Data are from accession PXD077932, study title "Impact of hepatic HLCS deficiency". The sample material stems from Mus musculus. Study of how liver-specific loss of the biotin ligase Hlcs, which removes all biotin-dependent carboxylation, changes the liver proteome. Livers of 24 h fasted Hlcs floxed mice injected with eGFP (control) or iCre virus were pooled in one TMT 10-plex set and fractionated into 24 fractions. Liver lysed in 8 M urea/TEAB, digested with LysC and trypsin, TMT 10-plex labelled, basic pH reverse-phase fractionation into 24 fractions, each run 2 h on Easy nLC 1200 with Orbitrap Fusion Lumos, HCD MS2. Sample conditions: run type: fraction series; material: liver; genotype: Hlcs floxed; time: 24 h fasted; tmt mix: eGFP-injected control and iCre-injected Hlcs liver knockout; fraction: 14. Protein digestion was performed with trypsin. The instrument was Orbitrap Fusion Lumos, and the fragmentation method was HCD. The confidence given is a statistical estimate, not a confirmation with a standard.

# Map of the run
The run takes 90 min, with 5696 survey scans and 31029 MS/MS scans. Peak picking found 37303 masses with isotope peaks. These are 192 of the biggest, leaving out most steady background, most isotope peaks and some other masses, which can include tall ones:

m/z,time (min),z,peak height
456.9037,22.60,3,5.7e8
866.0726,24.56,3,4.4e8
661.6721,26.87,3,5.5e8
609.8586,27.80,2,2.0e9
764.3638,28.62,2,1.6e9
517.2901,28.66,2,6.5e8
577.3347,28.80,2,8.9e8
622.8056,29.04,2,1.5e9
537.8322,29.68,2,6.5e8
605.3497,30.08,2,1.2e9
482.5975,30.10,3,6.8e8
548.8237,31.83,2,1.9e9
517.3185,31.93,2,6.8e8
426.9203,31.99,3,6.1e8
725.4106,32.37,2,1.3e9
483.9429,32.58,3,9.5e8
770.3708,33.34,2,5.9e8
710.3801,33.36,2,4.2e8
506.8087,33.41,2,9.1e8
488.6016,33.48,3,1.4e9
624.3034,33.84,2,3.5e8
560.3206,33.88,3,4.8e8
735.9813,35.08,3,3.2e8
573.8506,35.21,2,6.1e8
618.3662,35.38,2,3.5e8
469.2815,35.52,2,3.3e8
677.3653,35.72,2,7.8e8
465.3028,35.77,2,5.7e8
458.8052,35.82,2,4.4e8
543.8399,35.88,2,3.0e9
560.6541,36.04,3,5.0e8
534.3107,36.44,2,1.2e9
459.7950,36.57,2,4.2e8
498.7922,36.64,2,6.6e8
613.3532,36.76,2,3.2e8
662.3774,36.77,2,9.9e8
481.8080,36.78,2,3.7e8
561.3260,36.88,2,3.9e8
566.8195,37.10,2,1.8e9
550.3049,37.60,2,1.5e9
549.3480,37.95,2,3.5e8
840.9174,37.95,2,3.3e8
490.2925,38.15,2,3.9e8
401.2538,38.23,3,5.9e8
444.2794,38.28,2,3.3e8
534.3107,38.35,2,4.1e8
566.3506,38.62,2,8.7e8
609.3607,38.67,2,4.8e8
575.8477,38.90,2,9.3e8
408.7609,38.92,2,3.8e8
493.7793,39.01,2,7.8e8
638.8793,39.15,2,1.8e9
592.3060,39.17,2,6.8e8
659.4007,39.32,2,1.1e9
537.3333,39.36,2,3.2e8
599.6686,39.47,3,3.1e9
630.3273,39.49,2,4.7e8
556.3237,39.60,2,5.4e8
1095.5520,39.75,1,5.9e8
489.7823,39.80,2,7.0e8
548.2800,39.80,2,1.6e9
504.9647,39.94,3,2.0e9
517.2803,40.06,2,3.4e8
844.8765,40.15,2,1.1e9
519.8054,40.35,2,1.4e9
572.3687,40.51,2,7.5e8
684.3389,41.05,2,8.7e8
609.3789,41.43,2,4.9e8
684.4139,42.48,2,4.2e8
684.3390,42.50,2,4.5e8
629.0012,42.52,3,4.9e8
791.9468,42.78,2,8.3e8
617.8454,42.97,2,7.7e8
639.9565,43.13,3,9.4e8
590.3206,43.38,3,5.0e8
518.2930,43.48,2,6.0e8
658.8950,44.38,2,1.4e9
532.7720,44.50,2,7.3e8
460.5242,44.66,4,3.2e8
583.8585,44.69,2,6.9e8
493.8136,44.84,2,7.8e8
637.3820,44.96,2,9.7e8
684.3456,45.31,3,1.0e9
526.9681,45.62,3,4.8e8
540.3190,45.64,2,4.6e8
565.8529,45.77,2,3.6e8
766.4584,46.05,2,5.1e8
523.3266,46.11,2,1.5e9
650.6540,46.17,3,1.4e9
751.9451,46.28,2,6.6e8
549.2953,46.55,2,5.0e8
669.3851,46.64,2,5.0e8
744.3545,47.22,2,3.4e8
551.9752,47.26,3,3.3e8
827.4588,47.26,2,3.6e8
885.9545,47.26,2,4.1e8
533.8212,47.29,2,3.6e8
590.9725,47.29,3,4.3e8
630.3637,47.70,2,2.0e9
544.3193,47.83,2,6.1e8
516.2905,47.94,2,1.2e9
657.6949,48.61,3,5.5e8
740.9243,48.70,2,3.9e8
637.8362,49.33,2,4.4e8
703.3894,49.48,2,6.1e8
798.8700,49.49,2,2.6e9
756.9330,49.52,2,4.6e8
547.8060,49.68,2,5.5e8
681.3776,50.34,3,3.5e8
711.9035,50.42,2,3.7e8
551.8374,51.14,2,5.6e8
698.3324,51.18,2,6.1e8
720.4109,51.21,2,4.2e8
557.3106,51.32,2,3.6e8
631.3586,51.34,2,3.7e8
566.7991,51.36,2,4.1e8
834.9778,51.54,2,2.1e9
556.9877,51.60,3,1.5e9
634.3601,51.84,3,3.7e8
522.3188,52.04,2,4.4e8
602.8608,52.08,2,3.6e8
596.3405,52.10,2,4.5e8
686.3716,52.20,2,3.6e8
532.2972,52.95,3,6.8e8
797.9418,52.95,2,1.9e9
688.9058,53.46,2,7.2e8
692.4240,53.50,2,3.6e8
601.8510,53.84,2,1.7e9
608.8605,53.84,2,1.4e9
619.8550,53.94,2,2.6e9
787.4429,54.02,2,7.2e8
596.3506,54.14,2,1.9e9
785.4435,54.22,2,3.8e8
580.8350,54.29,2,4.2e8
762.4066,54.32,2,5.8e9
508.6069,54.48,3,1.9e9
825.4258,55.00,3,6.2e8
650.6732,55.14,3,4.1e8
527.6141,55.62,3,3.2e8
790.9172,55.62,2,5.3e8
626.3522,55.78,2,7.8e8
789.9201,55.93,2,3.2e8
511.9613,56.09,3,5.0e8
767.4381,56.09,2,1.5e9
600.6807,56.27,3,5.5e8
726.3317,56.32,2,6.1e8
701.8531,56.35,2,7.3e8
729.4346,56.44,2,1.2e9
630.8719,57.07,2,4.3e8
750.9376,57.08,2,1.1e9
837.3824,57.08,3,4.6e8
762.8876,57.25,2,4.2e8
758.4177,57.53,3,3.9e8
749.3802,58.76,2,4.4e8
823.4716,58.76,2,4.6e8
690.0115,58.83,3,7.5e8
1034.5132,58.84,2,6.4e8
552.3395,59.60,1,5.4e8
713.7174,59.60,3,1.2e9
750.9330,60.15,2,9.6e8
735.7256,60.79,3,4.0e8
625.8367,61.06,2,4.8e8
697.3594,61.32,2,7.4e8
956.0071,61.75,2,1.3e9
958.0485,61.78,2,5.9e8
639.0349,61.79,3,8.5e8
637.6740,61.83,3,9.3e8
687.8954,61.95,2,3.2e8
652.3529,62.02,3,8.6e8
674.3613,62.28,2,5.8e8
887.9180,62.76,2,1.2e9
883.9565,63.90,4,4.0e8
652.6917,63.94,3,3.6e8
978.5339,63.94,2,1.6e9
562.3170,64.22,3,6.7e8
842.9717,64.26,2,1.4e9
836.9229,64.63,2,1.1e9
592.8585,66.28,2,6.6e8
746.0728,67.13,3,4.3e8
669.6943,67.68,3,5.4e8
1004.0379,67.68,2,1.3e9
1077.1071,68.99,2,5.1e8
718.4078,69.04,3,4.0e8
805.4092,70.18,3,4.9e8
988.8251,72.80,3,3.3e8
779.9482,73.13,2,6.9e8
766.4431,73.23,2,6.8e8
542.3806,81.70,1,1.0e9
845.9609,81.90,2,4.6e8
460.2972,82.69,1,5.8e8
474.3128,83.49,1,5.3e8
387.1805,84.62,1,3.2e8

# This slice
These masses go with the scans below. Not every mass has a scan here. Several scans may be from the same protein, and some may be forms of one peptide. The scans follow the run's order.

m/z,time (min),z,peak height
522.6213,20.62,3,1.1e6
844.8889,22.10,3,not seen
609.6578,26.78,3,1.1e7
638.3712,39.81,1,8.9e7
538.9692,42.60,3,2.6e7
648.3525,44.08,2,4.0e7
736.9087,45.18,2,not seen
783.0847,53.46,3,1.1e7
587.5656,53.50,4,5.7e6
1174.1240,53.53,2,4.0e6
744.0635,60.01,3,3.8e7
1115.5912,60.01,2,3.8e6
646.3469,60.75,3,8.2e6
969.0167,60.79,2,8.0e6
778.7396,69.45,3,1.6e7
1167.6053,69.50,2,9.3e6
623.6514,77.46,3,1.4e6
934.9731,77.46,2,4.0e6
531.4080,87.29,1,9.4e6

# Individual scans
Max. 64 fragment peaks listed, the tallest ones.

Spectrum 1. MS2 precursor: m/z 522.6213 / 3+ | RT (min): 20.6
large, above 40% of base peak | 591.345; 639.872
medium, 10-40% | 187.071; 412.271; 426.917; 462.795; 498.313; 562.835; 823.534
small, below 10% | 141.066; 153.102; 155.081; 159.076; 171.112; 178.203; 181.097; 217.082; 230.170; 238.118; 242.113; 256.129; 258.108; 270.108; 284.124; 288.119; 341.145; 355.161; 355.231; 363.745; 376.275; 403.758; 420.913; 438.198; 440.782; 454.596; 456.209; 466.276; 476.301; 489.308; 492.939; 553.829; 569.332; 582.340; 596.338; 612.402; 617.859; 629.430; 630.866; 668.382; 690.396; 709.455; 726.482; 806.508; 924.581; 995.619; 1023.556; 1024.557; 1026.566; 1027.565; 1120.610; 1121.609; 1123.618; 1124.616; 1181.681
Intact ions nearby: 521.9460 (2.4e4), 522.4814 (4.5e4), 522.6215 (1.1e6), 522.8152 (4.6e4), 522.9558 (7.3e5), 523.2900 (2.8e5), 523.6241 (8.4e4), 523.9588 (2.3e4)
Candidate sequences: unknown

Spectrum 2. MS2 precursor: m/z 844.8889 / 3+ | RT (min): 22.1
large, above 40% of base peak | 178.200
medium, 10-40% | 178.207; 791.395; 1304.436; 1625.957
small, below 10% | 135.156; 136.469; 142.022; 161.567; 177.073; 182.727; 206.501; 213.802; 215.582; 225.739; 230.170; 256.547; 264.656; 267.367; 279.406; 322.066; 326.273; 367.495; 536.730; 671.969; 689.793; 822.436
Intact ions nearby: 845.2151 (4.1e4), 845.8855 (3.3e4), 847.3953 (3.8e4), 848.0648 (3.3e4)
Candidate sequences: none found

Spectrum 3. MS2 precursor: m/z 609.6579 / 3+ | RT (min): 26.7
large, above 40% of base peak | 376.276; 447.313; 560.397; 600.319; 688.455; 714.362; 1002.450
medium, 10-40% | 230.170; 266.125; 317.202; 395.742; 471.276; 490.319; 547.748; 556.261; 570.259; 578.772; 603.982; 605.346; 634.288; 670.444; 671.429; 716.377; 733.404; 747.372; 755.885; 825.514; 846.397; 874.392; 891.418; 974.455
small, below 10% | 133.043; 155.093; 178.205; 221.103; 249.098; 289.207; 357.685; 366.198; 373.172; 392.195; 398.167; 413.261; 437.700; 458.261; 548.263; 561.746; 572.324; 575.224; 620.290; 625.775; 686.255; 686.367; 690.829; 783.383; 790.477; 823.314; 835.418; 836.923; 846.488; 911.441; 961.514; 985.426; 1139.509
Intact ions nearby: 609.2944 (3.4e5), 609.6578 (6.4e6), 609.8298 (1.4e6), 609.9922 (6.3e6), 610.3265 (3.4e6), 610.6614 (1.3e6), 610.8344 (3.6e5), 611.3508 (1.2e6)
Candidate sequences:
  (+229.16)-SPGENC(+57.02)QHQLAK(+229.16)	99%
Fragment assignments: {"imm C(cam)": 133.043, "cleaved tag": 230.170, "int. QH": 266.125, "a1": 289.207, "b1": 317.202, "y1": 376.276, "int. PGEN": 398.167, "y5^2": 413.261, "y2": 447.313, "b3": 471.276, "y3": 560.397, "b8-17^2": 561.746, "b8^2": 570.259, "a4": 572.324, "b4": 600.319, "p-17^3": 603.982, "b9-17^2": 625.775, "b9^2": 634.288, "y4-18": 670.444, "y4-17": 671.429, "int. PGENC(+57.02)Q": 686.255, "a5": 686.367, "y4": 688.455, "b10^2": 690.829, "b5": 714.362, "y11-17^2": 747.372, "y11^2": 755.885, "y5": 825.514, "a6": 846.397, "b6": 874.392, "a7": 974.455, "b7-17": 985.426, "b7": 1002.450, "b8": 1139.509}

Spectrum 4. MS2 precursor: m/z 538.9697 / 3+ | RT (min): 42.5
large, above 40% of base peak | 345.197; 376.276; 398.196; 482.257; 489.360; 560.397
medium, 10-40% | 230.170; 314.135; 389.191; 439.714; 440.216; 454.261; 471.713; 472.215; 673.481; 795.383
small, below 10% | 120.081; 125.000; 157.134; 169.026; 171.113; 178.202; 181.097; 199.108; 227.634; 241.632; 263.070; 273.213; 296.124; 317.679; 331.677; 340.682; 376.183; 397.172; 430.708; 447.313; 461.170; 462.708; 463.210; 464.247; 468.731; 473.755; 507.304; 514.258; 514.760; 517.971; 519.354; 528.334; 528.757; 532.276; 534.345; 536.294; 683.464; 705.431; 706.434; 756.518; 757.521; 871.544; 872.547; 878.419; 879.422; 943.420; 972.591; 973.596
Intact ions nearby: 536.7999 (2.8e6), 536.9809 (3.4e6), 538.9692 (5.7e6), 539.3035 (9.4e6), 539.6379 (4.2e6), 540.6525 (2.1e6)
Candidate sequences:
  (+229.16)-DHPTDM(+15.99)LALK(+229.16)	99%
Fragment assignments: {"int. PT-28": 171.113, "int. PT-18": 181.097, "int. PT": 199.108, "cleaved tag": 230.170, "b2^2": 241.632, "int. DM(+15.99)": 263.070, "int. PTD-18": 296.124, "int. PTD": 314.135, "b4-18^2": 331.677, "b4^2": 340.682, "b1": 345.197, "y1": 376.276, "b5-18^2": 389.191, "b5^2": 398.196, "a2": 454.261, "int. PTDM(+15.99)": 461.170, "b6-18^2": 462.708, "b6-18^2 isotope": 463.210, "b2-18": 464.247, "b6^2": 471.713, "b2": 482.257, "y2": 489.360, "y3": 560.397, "y4": 673.481, "y5-64": 756.518, "b5": 795.383, "y6-64": 871.544, "b6-64": 878.419, "y7-64": 972.591, "y7-64 isotope": 973.596}

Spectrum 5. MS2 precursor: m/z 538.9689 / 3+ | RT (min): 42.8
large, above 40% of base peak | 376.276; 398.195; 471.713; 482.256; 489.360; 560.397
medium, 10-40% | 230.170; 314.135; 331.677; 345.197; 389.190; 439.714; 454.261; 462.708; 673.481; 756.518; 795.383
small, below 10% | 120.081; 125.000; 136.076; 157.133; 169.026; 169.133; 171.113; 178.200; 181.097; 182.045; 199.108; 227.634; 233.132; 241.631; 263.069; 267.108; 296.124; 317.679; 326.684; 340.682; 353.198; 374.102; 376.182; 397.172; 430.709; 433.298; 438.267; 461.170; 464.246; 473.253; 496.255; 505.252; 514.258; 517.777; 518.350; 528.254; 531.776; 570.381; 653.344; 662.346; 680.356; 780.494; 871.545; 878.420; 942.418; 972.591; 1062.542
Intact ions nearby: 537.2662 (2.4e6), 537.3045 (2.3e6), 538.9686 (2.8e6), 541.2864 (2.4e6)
Same precursor as scan 4 and at about the same time. Shared peaks include that scan's b4^2, b5, b5^2, b6^2, y1, y2, y3 and y4.
Candidate sequences:
  (+229.16)-DHPTDM(+15.99)LALK(+229.16)	99%
Fragment assignments: {"int. PT-28": 171.113, "int. PT-18": 181.097, "int. PT": 199.108, "cleaved tag": 230.170, "b2^2": 241.631, "int. DM(+15.99)": 263.069, "int. PTD-18": 296.124, "int. PTD": 314.135, "b4-18^2": 331.677, "b4^2": 340.682, "b1": 345.197, "y1": 376.276, "b5-18^2": 389.190, "b5^2": 398.195, "a2": 454.261, "int. PTDM(+15.99)": 461.170, "b6-18^2": 462.708, "b2-18": 464.246, "b6^2": 471.713, "b2": 482.256, "y2": 489.360, "b7^2": 528.254, "y3": 560.397, "b4-18": 662.346, "y4": 673.481, "b4": 680.356, "y5-64": 756.518, "b5": 795.383, "y6-64": 871.545, "b6-64": 878.420, "b6": 942.418, "y7-64": 972.591, "b8-64": 1062.542}

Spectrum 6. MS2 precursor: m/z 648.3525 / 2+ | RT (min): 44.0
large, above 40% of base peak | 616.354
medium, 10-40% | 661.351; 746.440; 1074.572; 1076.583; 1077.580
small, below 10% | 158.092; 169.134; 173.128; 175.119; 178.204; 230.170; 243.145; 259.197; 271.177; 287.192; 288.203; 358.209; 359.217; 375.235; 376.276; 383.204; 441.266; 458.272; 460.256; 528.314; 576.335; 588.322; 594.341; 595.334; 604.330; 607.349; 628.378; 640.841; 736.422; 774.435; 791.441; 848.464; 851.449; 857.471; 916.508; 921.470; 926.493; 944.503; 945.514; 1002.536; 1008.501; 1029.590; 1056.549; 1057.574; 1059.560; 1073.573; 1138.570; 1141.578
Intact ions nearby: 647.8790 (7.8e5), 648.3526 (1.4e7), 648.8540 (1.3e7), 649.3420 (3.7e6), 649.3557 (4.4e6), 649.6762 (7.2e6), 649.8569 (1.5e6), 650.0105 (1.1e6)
Candidate sequences:
  (+229.16)-GPGYGIM(+15.99)SIR	99%
Fragment assignments: {"y1-17": 158.092, "y1": 175.119, "cleaved tag": 230.170, "a1": 259.197, "y2-17": 271.177, "b1": 287.192, "y2": 288.203, "y3-17": 358.209, "y3": 375.235, "b3": 441.266, "y4-64": 458.272, "a4": 576.335, "b4": 604.330, "p-64^2": 616.354, "y6-64": 628.378, "b5": 661.351, "a6": 746.440, "b6": 774.435, "y7-64": 791.441, "y8-64": 848.464, "b7-64": 857.471, "b7": 921.470, "b8-64": 944.503, "y9-64": 945.514, "b8": 1008.501}

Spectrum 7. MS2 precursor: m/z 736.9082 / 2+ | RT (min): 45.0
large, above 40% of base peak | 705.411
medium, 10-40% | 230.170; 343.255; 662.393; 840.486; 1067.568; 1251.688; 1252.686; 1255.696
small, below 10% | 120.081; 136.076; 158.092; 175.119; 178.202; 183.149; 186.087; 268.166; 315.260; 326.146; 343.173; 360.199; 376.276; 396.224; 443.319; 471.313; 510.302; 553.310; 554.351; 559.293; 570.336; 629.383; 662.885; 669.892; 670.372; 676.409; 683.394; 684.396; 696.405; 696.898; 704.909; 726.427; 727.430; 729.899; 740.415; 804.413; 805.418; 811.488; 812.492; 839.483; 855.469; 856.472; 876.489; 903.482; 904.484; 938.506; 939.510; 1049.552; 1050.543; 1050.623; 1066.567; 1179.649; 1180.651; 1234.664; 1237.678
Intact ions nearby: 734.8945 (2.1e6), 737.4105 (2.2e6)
Candidate sequences:
  (+229.16)-LQM(+15.99)EGVPLGQR	99%
Fragment assignments: {"y1-17": 158.092, "y1": 175.119, "cleaved tag": 230.170, "a1": 315.260, "y3-17": 343.173, "b1": 343.255, "y3": 360.199, "a2": 443.319, "b2": 471.313, "y5-17": 553.310, "b3-64": 554.351, "y5": 570.336, "b4-64": 683.394, "p-64^2": 704.909, "y7": 726.427, "b5-64": 740.415, "b5": 804.413, "b5 isotope": 805.418, "b6-64": 839.483, "y8": 855.469, "b6": 903.482, "y9-64": 938.506, "y10-64": 1066.567}

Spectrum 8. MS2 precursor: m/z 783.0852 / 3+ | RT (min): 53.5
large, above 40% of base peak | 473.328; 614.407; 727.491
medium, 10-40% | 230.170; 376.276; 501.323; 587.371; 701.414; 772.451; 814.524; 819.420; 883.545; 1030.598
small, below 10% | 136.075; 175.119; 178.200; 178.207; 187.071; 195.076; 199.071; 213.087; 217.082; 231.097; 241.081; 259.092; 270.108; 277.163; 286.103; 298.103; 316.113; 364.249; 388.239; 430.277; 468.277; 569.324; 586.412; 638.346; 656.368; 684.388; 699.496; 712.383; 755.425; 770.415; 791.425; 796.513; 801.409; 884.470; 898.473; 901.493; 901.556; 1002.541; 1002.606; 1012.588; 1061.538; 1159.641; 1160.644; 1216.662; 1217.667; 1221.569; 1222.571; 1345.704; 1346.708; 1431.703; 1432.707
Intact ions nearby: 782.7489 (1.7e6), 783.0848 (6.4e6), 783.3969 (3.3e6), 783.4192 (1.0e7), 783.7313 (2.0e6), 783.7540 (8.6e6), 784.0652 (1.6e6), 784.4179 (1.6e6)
Candidate sequences:
  (+229.16)-GTILISSEEGETEANNPK(+229.16)	99%
Fragment assignments: {"int. EG": 187.071, "int. SE-18": 199.071, "int. ET-18": 213.087, "int. SE": 217.082, "cleaved tag": 230.170, "int. ET": 231.097, "int. EE-18": 241.081, "int. EE": 259.092, "int. EEG-18": 298.103, "int. EEG": 316.113, "y1": 376.276, "b2": 388.239, "y2": 473.328, "b3": 501.323, "a4": 586.412, "y3": 587.371, "b4": 614.407, "y4-17": 684.388, "a5": 699.496, "y4": 701.414, "b5": 727.491, "y5-17": 755.425, "y5": 772.451, "b6-18": 796.513, "b6": 814.524, "b7-18": 883.545, "y6-17": 884.470, "y6": 901.493, "b7": 901.556, "y7": 1002.541, "a8": 1002.606, "b8-18": 1012.588, "b8": 1030.598, "b9": 1159.641, "b9 isotope": 1160.644, "b10": 1216.662, "b10 isotope": 1217.667, "b11": 1345.704, "b11 isotope": 1346.708}
Likely interfering peptide: (+229.16)-HTTSYPPLC(+57.02)YQNPEAALR (3+, m/z 783.06): y1 175.119, y4 430.277, b2 468.277, b3 569.324, y6 656.368, y7 770.415, b5 819.420, y8 898.473, y9 1061.538, y10 1221.569, y12 1431.703

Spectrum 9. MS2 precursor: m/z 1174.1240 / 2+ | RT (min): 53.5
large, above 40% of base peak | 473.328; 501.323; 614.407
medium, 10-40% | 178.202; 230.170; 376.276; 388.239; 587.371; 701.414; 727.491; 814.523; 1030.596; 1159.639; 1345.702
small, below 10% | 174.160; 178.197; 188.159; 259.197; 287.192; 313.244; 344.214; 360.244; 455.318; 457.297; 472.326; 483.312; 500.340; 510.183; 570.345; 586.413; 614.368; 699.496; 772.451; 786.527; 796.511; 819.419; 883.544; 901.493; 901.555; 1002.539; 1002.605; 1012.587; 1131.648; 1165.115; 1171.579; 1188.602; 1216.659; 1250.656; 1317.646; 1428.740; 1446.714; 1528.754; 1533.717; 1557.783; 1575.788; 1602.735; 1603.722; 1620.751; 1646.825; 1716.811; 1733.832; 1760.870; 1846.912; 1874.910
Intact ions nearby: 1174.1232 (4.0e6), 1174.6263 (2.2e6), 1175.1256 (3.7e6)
The same neutral mass as scan 8, at another charge and at about the same time. The peaks in common include scan 8's b11, y1, y2, y3, y4, y5, y6 and y7.
Candidate sequences:
  (+229.16)-GTILISSEEGETEANNPK(+229.16)	99%
Fragment assignments: {"cleaved tag": 230.170, "a1": 259.197, "b1": 287.192, "a2": 360.244, "y1": 376.276, "b2": 388.239, "y2-18": 455.318, "y2": 473.328, "b3-18": 483.312, "b3": 501.323, "y3-17": 570.345, "a4": 586.413, "y3": 587.371, "b4": 614.407, "a5": 699.496, "y4": 701.414, "b5": 727.491, "y5": 772.451, "a6": 786.527, "b6-18": 796.511, "b6": 814.523, "b7-18": 883.544, "y6": 901.493, "b7": 901.555, "y7": 1002.539, "a8": 1002.605, "b8-18": 1012.587, "b8": 1030.596, "a9": 1131.648, "b9": 1159.639, "p-18^2": 1165.115, "y9-17": 1171.579, "y9": 1188.602, "b10": 1216.659, "y10": 1317.646, "b11": 1345.702, "b12-18": 1428.740, "y12": 1533.717, "b13-18": 1557.783, "b13": 1575.788, "y13-18": 1602.735, "y13-17": 1603.722, "y13": 1620.751, "b14": 1646.825, "y14-17": 1716.811, "y14": 1733.832, "b15": 1760.870, "y15": 1846.912, "b16": 1874.910}

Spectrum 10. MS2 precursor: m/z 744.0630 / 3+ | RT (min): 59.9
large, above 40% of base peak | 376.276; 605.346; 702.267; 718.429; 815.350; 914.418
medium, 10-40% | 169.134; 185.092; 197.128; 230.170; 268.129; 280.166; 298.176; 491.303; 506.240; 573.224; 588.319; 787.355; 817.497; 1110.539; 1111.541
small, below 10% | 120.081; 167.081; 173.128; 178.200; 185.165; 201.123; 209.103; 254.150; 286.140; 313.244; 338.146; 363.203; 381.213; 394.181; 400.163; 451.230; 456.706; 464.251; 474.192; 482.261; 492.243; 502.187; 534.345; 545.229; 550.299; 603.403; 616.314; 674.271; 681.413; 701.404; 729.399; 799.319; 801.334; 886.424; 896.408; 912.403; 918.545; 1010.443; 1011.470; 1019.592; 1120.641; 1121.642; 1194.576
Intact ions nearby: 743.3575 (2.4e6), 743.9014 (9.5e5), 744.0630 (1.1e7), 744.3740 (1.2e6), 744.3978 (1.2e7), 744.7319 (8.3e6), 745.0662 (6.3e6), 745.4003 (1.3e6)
Candidate sequences:
  GC(+57.02)FHAEIVPVTTTVLNDK(+229.16)	99%
Fragment assignments: {"imm F": 120.081, "int. VP-28": 169.134, "int. VT-28": 173.128, "int. VP": 197.128, "int. VT": 201.123, "int. HA": 209.103, "cleaved tag": 230.170, "int. PVT-18": 280.166, "int. PVT": 298.176, "int. HAE": 338.146, "y1": 376.276, "int. HAEI": 451.230, "a4": 474.192, "y2": 491.303, "b4": 502.187, "b9^2": 506.240, "a5": 545.229, "b5": 573.224, "y3-17": 588.319, "y3": 605.346, "a6": 674.271, "y4-17": 701.404, "b6": 702.267, "y4": 718.429, "a7": 787.355, "b7": 815.350, "y5": 817.497, "a8": 886.424, "b8-18": 896.408, "b8": 914.418, "y6": 918.545, "b9": 1011.470, "y7": 1019.592, "b10": 1110.539, "b10 isotope": 1111.541, "y8": 1120.641, "y8 isotope": 1121.642}

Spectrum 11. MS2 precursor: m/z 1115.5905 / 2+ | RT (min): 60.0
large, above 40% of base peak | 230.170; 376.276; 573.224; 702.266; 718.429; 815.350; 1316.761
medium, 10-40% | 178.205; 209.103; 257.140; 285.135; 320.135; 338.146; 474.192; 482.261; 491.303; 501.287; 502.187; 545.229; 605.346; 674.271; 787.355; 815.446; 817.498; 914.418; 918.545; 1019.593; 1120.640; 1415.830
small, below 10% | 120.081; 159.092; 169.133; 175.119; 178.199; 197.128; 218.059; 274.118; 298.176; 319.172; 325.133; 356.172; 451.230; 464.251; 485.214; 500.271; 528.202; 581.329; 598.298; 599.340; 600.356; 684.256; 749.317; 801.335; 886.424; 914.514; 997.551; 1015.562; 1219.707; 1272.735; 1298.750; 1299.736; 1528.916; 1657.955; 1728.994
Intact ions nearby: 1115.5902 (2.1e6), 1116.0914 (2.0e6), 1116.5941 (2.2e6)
Same neutral mass as scan 10, in a different charge state and at about the same time. The peaks in common include scan 10's y1, y2, y3, y4, y5, y6, y7 and y8.
Candidate sequences:
  GC(+57.02)FHAEIVPVTTTVLNDK(+229.16)	99%
Fragment assignments: {"imm F": 120.081, "int. VP-28": 169.133, "int. VP": 197.128, "int. HA": 209.103, "b2": 218.059, "cleaved tag": 230.170, "int. FH-28": 257.140, "int. FH": 285.135, "int. PVT": 298.176, "int. HAE-18": 320.135, "int. HAE": 338.146, "int. FHA": 356.172, "y1": 376.276, "int. HAEI": 451.230, "a4": 474.192, "int. FHAE": 485.214, "y2": 491.303, "int. PVTTT": 500.271, "b4": 502.187, "a5": 545.229, "b5": 573.224, "int. PVTTTV": 599.340, "y3": 605.346, "a6": 674.271, "b6-18": 684.256, "b6": 702.266, "y4": 718.429, "a7": 787.355, "b7": 815.350, "y5": 817.498, "a8": 886.424, "b8": 914.418, "y6": 918.545, "y7": 1019.593, "y8": 1120.640, "y9": 1219.707, "y10-18": 1298.750, "y10-17": 1299.736, "y10": 1316.761, "y11": 1415.830, "y12": 1528.916, "y13": 1657.955, "y14": 1728.994}

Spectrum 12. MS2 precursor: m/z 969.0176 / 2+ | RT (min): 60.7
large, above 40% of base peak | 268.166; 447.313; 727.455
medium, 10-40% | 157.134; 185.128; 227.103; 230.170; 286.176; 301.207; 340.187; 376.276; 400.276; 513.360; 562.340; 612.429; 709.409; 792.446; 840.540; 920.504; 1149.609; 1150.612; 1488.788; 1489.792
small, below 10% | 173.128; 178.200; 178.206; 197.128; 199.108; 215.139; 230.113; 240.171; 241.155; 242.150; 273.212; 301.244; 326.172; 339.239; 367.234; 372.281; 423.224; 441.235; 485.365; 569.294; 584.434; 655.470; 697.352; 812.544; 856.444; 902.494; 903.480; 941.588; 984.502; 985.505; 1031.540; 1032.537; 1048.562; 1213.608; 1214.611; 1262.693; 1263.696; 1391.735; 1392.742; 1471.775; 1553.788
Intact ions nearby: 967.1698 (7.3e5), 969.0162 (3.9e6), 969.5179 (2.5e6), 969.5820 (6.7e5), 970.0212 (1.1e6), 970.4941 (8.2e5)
Candidate sequences:
  ALTVPELTQQM(+15.99)FDAK(+229.16)	99%
Fragment assignments: {"a2": 157.134, "b2": 185.128, "cleaved tag": 230.170, "b3-18": 268.166, "b3": 286.176, "int. VPE": 326.172, "int. PEL": 340.187, "b4-18": 367.234, "y1": 376.276, "int. PELT": 441.235, "y2": 447.313, "y3": 562.340, "int. PELTQ": 569.294, "int. PELTQQ": 697.352, "y4": 709.409, "y5-64": 792.446, "y5": 856.444, "y6-64": 920.504, "y6": 984.502, "y6 isotope": 985.505, "y7-64": 1048.562, "y8-64": 1149.609, "y8-64 isotope": 1150.612, "y8": 1213.608, "y9-64": 1262.693, "y10-64": 1391.735, "y10-64 isotope": 1392.742, "y11-64": 1488.788}

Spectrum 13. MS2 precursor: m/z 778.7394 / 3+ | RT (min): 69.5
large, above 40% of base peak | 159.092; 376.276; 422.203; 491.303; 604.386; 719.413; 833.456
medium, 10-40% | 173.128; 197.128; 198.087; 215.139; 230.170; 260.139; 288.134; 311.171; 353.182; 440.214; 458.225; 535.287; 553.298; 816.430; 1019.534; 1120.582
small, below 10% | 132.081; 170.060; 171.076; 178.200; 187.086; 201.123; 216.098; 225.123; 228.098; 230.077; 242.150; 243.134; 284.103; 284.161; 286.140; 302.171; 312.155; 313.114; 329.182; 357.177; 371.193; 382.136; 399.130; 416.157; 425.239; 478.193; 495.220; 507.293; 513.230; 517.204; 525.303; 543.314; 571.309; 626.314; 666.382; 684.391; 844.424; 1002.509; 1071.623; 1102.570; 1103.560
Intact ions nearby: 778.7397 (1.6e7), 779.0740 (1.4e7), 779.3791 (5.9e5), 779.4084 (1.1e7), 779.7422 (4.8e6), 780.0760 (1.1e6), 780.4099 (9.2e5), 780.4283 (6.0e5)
Candidate sequences:
  EIQSLLGDGTSITWNDLDK(+229.16)	99%
Fragment assignments: {"imm W": 159.092, "int. SL-28": 173.128, "int. QS-18": 198.087, "int. SL": 201.123, "a2": 215.139, "int. QS": 216.098, "b2-18": 225.123, "int. ND": 230.077, "cleaved tag": 230.170, "int. IQ": 242.150, "b2": 243.134, "int. TW-28": 260.139, "int. TSI-18": 284.161, "int. LGD": 286.140, "int. TW": 288.134, "int. TSI": 302.171, "int. IQS-18": 311.171, "int. IQS": 329.182, "b3-18": 353.182, "b3": 371.193, "y1": 376.276, "int. WND": 416.157, "b4-18": 440.214, "b4": 458.225, "y2": 491.303, "int. TWND": 517.204, "a5": 543.314, "b5-18": 553.298, "b5": 571.309, "y3": 604.386, "b6-18": 666.382, "b6": 684.391, "y4": 719.413, "y5-17": 816.430, "y5": 833.456, "y6-17": 1002.509, "y6": 1019.534, "y7-18": 1102.570, "y7-17": 1103.560, "y7": 1120.582}

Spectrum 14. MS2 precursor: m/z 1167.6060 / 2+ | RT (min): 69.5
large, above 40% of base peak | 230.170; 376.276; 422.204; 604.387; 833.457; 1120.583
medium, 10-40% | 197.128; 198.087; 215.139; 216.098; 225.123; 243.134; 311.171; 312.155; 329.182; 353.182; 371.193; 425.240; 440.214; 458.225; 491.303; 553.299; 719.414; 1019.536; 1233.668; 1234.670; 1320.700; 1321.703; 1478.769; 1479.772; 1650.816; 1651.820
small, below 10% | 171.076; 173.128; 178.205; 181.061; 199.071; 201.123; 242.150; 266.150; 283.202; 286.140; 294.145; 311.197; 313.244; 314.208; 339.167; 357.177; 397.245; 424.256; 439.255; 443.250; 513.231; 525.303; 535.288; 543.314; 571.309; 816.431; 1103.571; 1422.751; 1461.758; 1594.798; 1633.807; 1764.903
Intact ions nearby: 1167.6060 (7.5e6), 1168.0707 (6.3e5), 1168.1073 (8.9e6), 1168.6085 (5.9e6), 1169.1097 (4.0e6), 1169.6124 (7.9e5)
The same neutral mass as scan 13, at another charge and at about the same time. The peaks in common include scan 13's b5, y1, y2, y3, y4, y5, y6 and y7.
Candidate sequences:
  EIQSLLGDGTSITWNDLDK(+229.16)	99%
Fragment assignments: {"int. SL-28": 173.128, "int. QS-18": 198.087, "int. SL": 201.123, "a2": 215.139, "int. QS": 216.098, "b2-18": 225.123, "cleaved tag": 230.170, "int. IQ": 242.150, "b2": 243.134, "int. LGD": 286.140, "int. IQS-18": 311.171, "int. SLL": 314.208, "int. IQS": 329.182, "b3-18": 353.182, "b3": 371.193, "y1": 376.276, "b4-18": 440.214, "b4": 458.225, "y2": 491.303, "a5": 543.314, "b5-18": 553.299, "b5": 571.309, "y3": 604.387, "y4": 719.414, "y5-17": 816.431, "y5": 833.457, "y6": 1019.536, "y7": 1120.583, "y8": 1233.668, "y8 isotope": 1234.670, "y9": 1320.700, "y9 isotope": 1321.703, "y11": 1478.769, "y11 isotope": 1479.772, "y13": 1650.816}

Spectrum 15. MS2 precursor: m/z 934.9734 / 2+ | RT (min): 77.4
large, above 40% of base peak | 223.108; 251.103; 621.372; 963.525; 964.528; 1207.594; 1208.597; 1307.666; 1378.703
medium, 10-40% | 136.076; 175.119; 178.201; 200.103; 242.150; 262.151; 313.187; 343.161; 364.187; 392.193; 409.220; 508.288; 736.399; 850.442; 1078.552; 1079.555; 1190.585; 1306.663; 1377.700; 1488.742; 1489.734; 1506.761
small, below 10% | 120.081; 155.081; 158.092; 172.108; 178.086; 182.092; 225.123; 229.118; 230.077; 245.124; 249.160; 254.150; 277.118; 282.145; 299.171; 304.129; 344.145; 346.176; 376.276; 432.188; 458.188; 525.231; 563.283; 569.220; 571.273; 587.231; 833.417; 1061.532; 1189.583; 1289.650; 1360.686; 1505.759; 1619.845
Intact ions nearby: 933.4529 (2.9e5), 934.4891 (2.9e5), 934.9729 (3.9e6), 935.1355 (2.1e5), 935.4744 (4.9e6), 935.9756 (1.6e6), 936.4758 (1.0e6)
Candidate sequences:
  SYIQAVEDLNDLVFSR	99%
Fragment assignments: {"imm F": 120.081, "imm Y": 136.076, "y1-17": 158.092, "int. QA-28": 172.108, "y1": 175.119, "int. QA": 200.103, "a2": 223.108, "int. VE": 229.118, "int. ND": 230.077, "int. IQ": 242.150, "y2-17": 245.124, "b2": 251.103, "y2": 262.151, "int. QAV": 299.171, "int. IQA": 313.187, "int. DLN": 343.161, "int. VED": 344.145, "b3-18": 346.176, "b3": 364.187, "y3-17": 392.193, "y3": 409.220, "int. DLND": 458.188, "y4": 508.288, "b5": 563.283, "y5": 621.372, "y6": 736.399, "y7-17": 833.417, "y7": 850.442, "y8": 963.525, "y8 isotope": 964.528, "y9-17": 1061.532, "y9": 1078.552, "y9 isotope": 1079.555, "y10-18": 1189.583, "y10": 1207.594, "y11": 1306.663, "y12-17": 1360.686, "y12": 1377.700, "y13-17": 1488.742, "y13-17 isotope": 1489.734, "y13": 1505.759}

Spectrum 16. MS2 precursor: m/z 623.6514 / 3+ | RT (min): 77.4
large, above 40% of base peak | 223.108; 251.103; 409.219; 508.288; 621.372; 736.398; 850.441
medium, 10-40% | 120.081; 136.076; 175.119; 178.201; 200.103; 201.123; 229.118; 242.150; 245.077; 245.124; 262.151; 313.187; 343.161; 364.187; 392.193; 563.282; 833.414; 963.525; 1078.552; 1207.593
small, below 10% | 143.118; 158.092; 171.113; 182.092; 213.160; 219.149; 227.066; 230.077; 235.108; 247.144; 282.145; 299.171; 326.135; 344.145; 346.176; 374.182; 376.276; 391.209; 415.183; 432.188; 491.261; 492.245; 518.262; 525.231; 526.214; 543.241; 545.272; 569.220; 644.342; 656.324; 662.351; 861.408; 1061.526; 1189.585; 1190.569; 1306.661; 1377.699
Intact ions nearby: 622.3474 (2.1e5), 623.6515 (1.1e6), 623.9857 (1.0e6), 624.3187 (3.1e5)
The same neutral mass as scan 15, at another charge and at about the same time. Shared peaks include scan 15's y5, y6, y7, y8, y9, y10, y11 and y12.
Candidate sequences:
  SYIQAVEDLNDLVFSR	99%
Fragment assignments: {"imm F": 120.081, "imm Y": 136.076, "int. AV-28": 143.118, "y1-17": 158.092, "int. AV": 171.113, "y1": 175.119, "int. QA": 200.103, "int. VE-28": 201.123, "int. LV": 213.160, "int. VF-28": 219.149, "a2": 223.108, "int. ED-18": 227.066, "int. VE": 229.118, "int. ND": 230.077, "int. FS": 235.108, "int. IQ": 242.150, "int. ED": 245.077, "y2-17": 245.124, "int. VF": 247.144, "b2": 251.103, "y2": 262.151, "int. QAV": 299.171, "int. IQA": 313.187, "int. VED-18": 326.135, "int. DLN": 343.161, "int. VED": 344.145, "b3-18": 346.176, "b3": 364.187, "y3-18": 391.209, "y3-17": 392.193, "y3": 409.219, "int. AVED": 415.183, "y4-17": 491.261, "b4": 492.245, "y4": 508.288, "b5-18": 545.272, "b5": 563.282, "y5": 621.372, "b6-18": 644.342, "b6": 662.351, "y6": 736.398, "y7-17": 833.414, "y7": 850.441, "y8": 963.525, "y9-17": 1061.526, "y9": 1078.552, "y10-18": 1189.585, "y10-17": 1190.569, "y10": 1207.593, "y11": 1306.661, "y12": 1377.699}

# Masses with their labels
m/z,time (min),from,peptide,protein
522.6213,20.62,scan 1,unlabelled,-
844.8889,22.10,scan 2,unlabelled,-
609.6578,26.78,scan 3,(+229.16)-SPGENC(+57.02)QHQLAK(+229.16),Ttc38
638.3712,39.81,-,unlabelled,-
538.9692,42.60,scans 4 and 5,(+229.16)-DHPTDM(+15.99)LALK(+229.16),Ttc38
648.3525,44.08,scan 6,(+229.16)-GPGYGIM(+15.99)SIR,a variant or close relative of Bckdha
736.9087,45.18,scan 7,(+229.16)-LQM(+15.99)EGVPLGQR,Ttc38
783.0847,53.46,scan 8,(+229.16)-GTILISSEEGETEANNPK(+229.16),Uba2
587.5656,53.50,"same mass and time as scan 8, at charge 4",(+229.16)-GTILISSEEGETEANNPK(+229.16),Uba2
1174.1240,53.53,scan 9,(+229.16)-GTILISSEEGETEANNPK(+229.16),Uba2
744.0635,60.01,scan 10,GC(+57.02)FHAEIVPVTTTVLNDK(+229.16),Acaa1b
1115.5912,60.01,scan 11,GC(+57.02)FHAEIVPVTTTVLNDK(+229.16),Acaa1b
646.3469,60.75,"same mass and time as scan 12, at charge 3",ALTVPELTQQM(+15.99)FDAK(+229.16),Tubb4b (or a close relative)
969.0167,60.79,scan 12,ALTVPELTQQM(+15.99)FDAK(+229.16),Tubb4b (or a close relative)
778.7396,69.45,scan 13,EIQSLLGDGTSITWNDLDK(+229.16),Cyp4a12a
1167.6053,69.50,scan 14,EIQSLLGDGTSITWNDLDK(+229.16),Cyp4a12a
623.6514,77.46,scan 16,SYIQAVEDLNDLVFSR,Cyp4a12a
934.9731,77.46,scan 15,SYIQAVEDLNDLVFSR,Cyp4a12a
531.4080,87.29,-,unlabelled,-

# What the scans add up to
- Scans 3, 4, 5 and 7: 3 peptides of Tetratricopeptide repeat protein 38 (Ttc38, A3KMP2). These scans cover residues 133-142, 298-308 and 358-369 of its 465 residues.
- Scans 13, 14, 15 and 16: 2 peptides of Cytochrome P450 4A12A (Cyp4a12a, Q91WL5). These scans cover residues 214-229 and 348-366 of its 508 residues.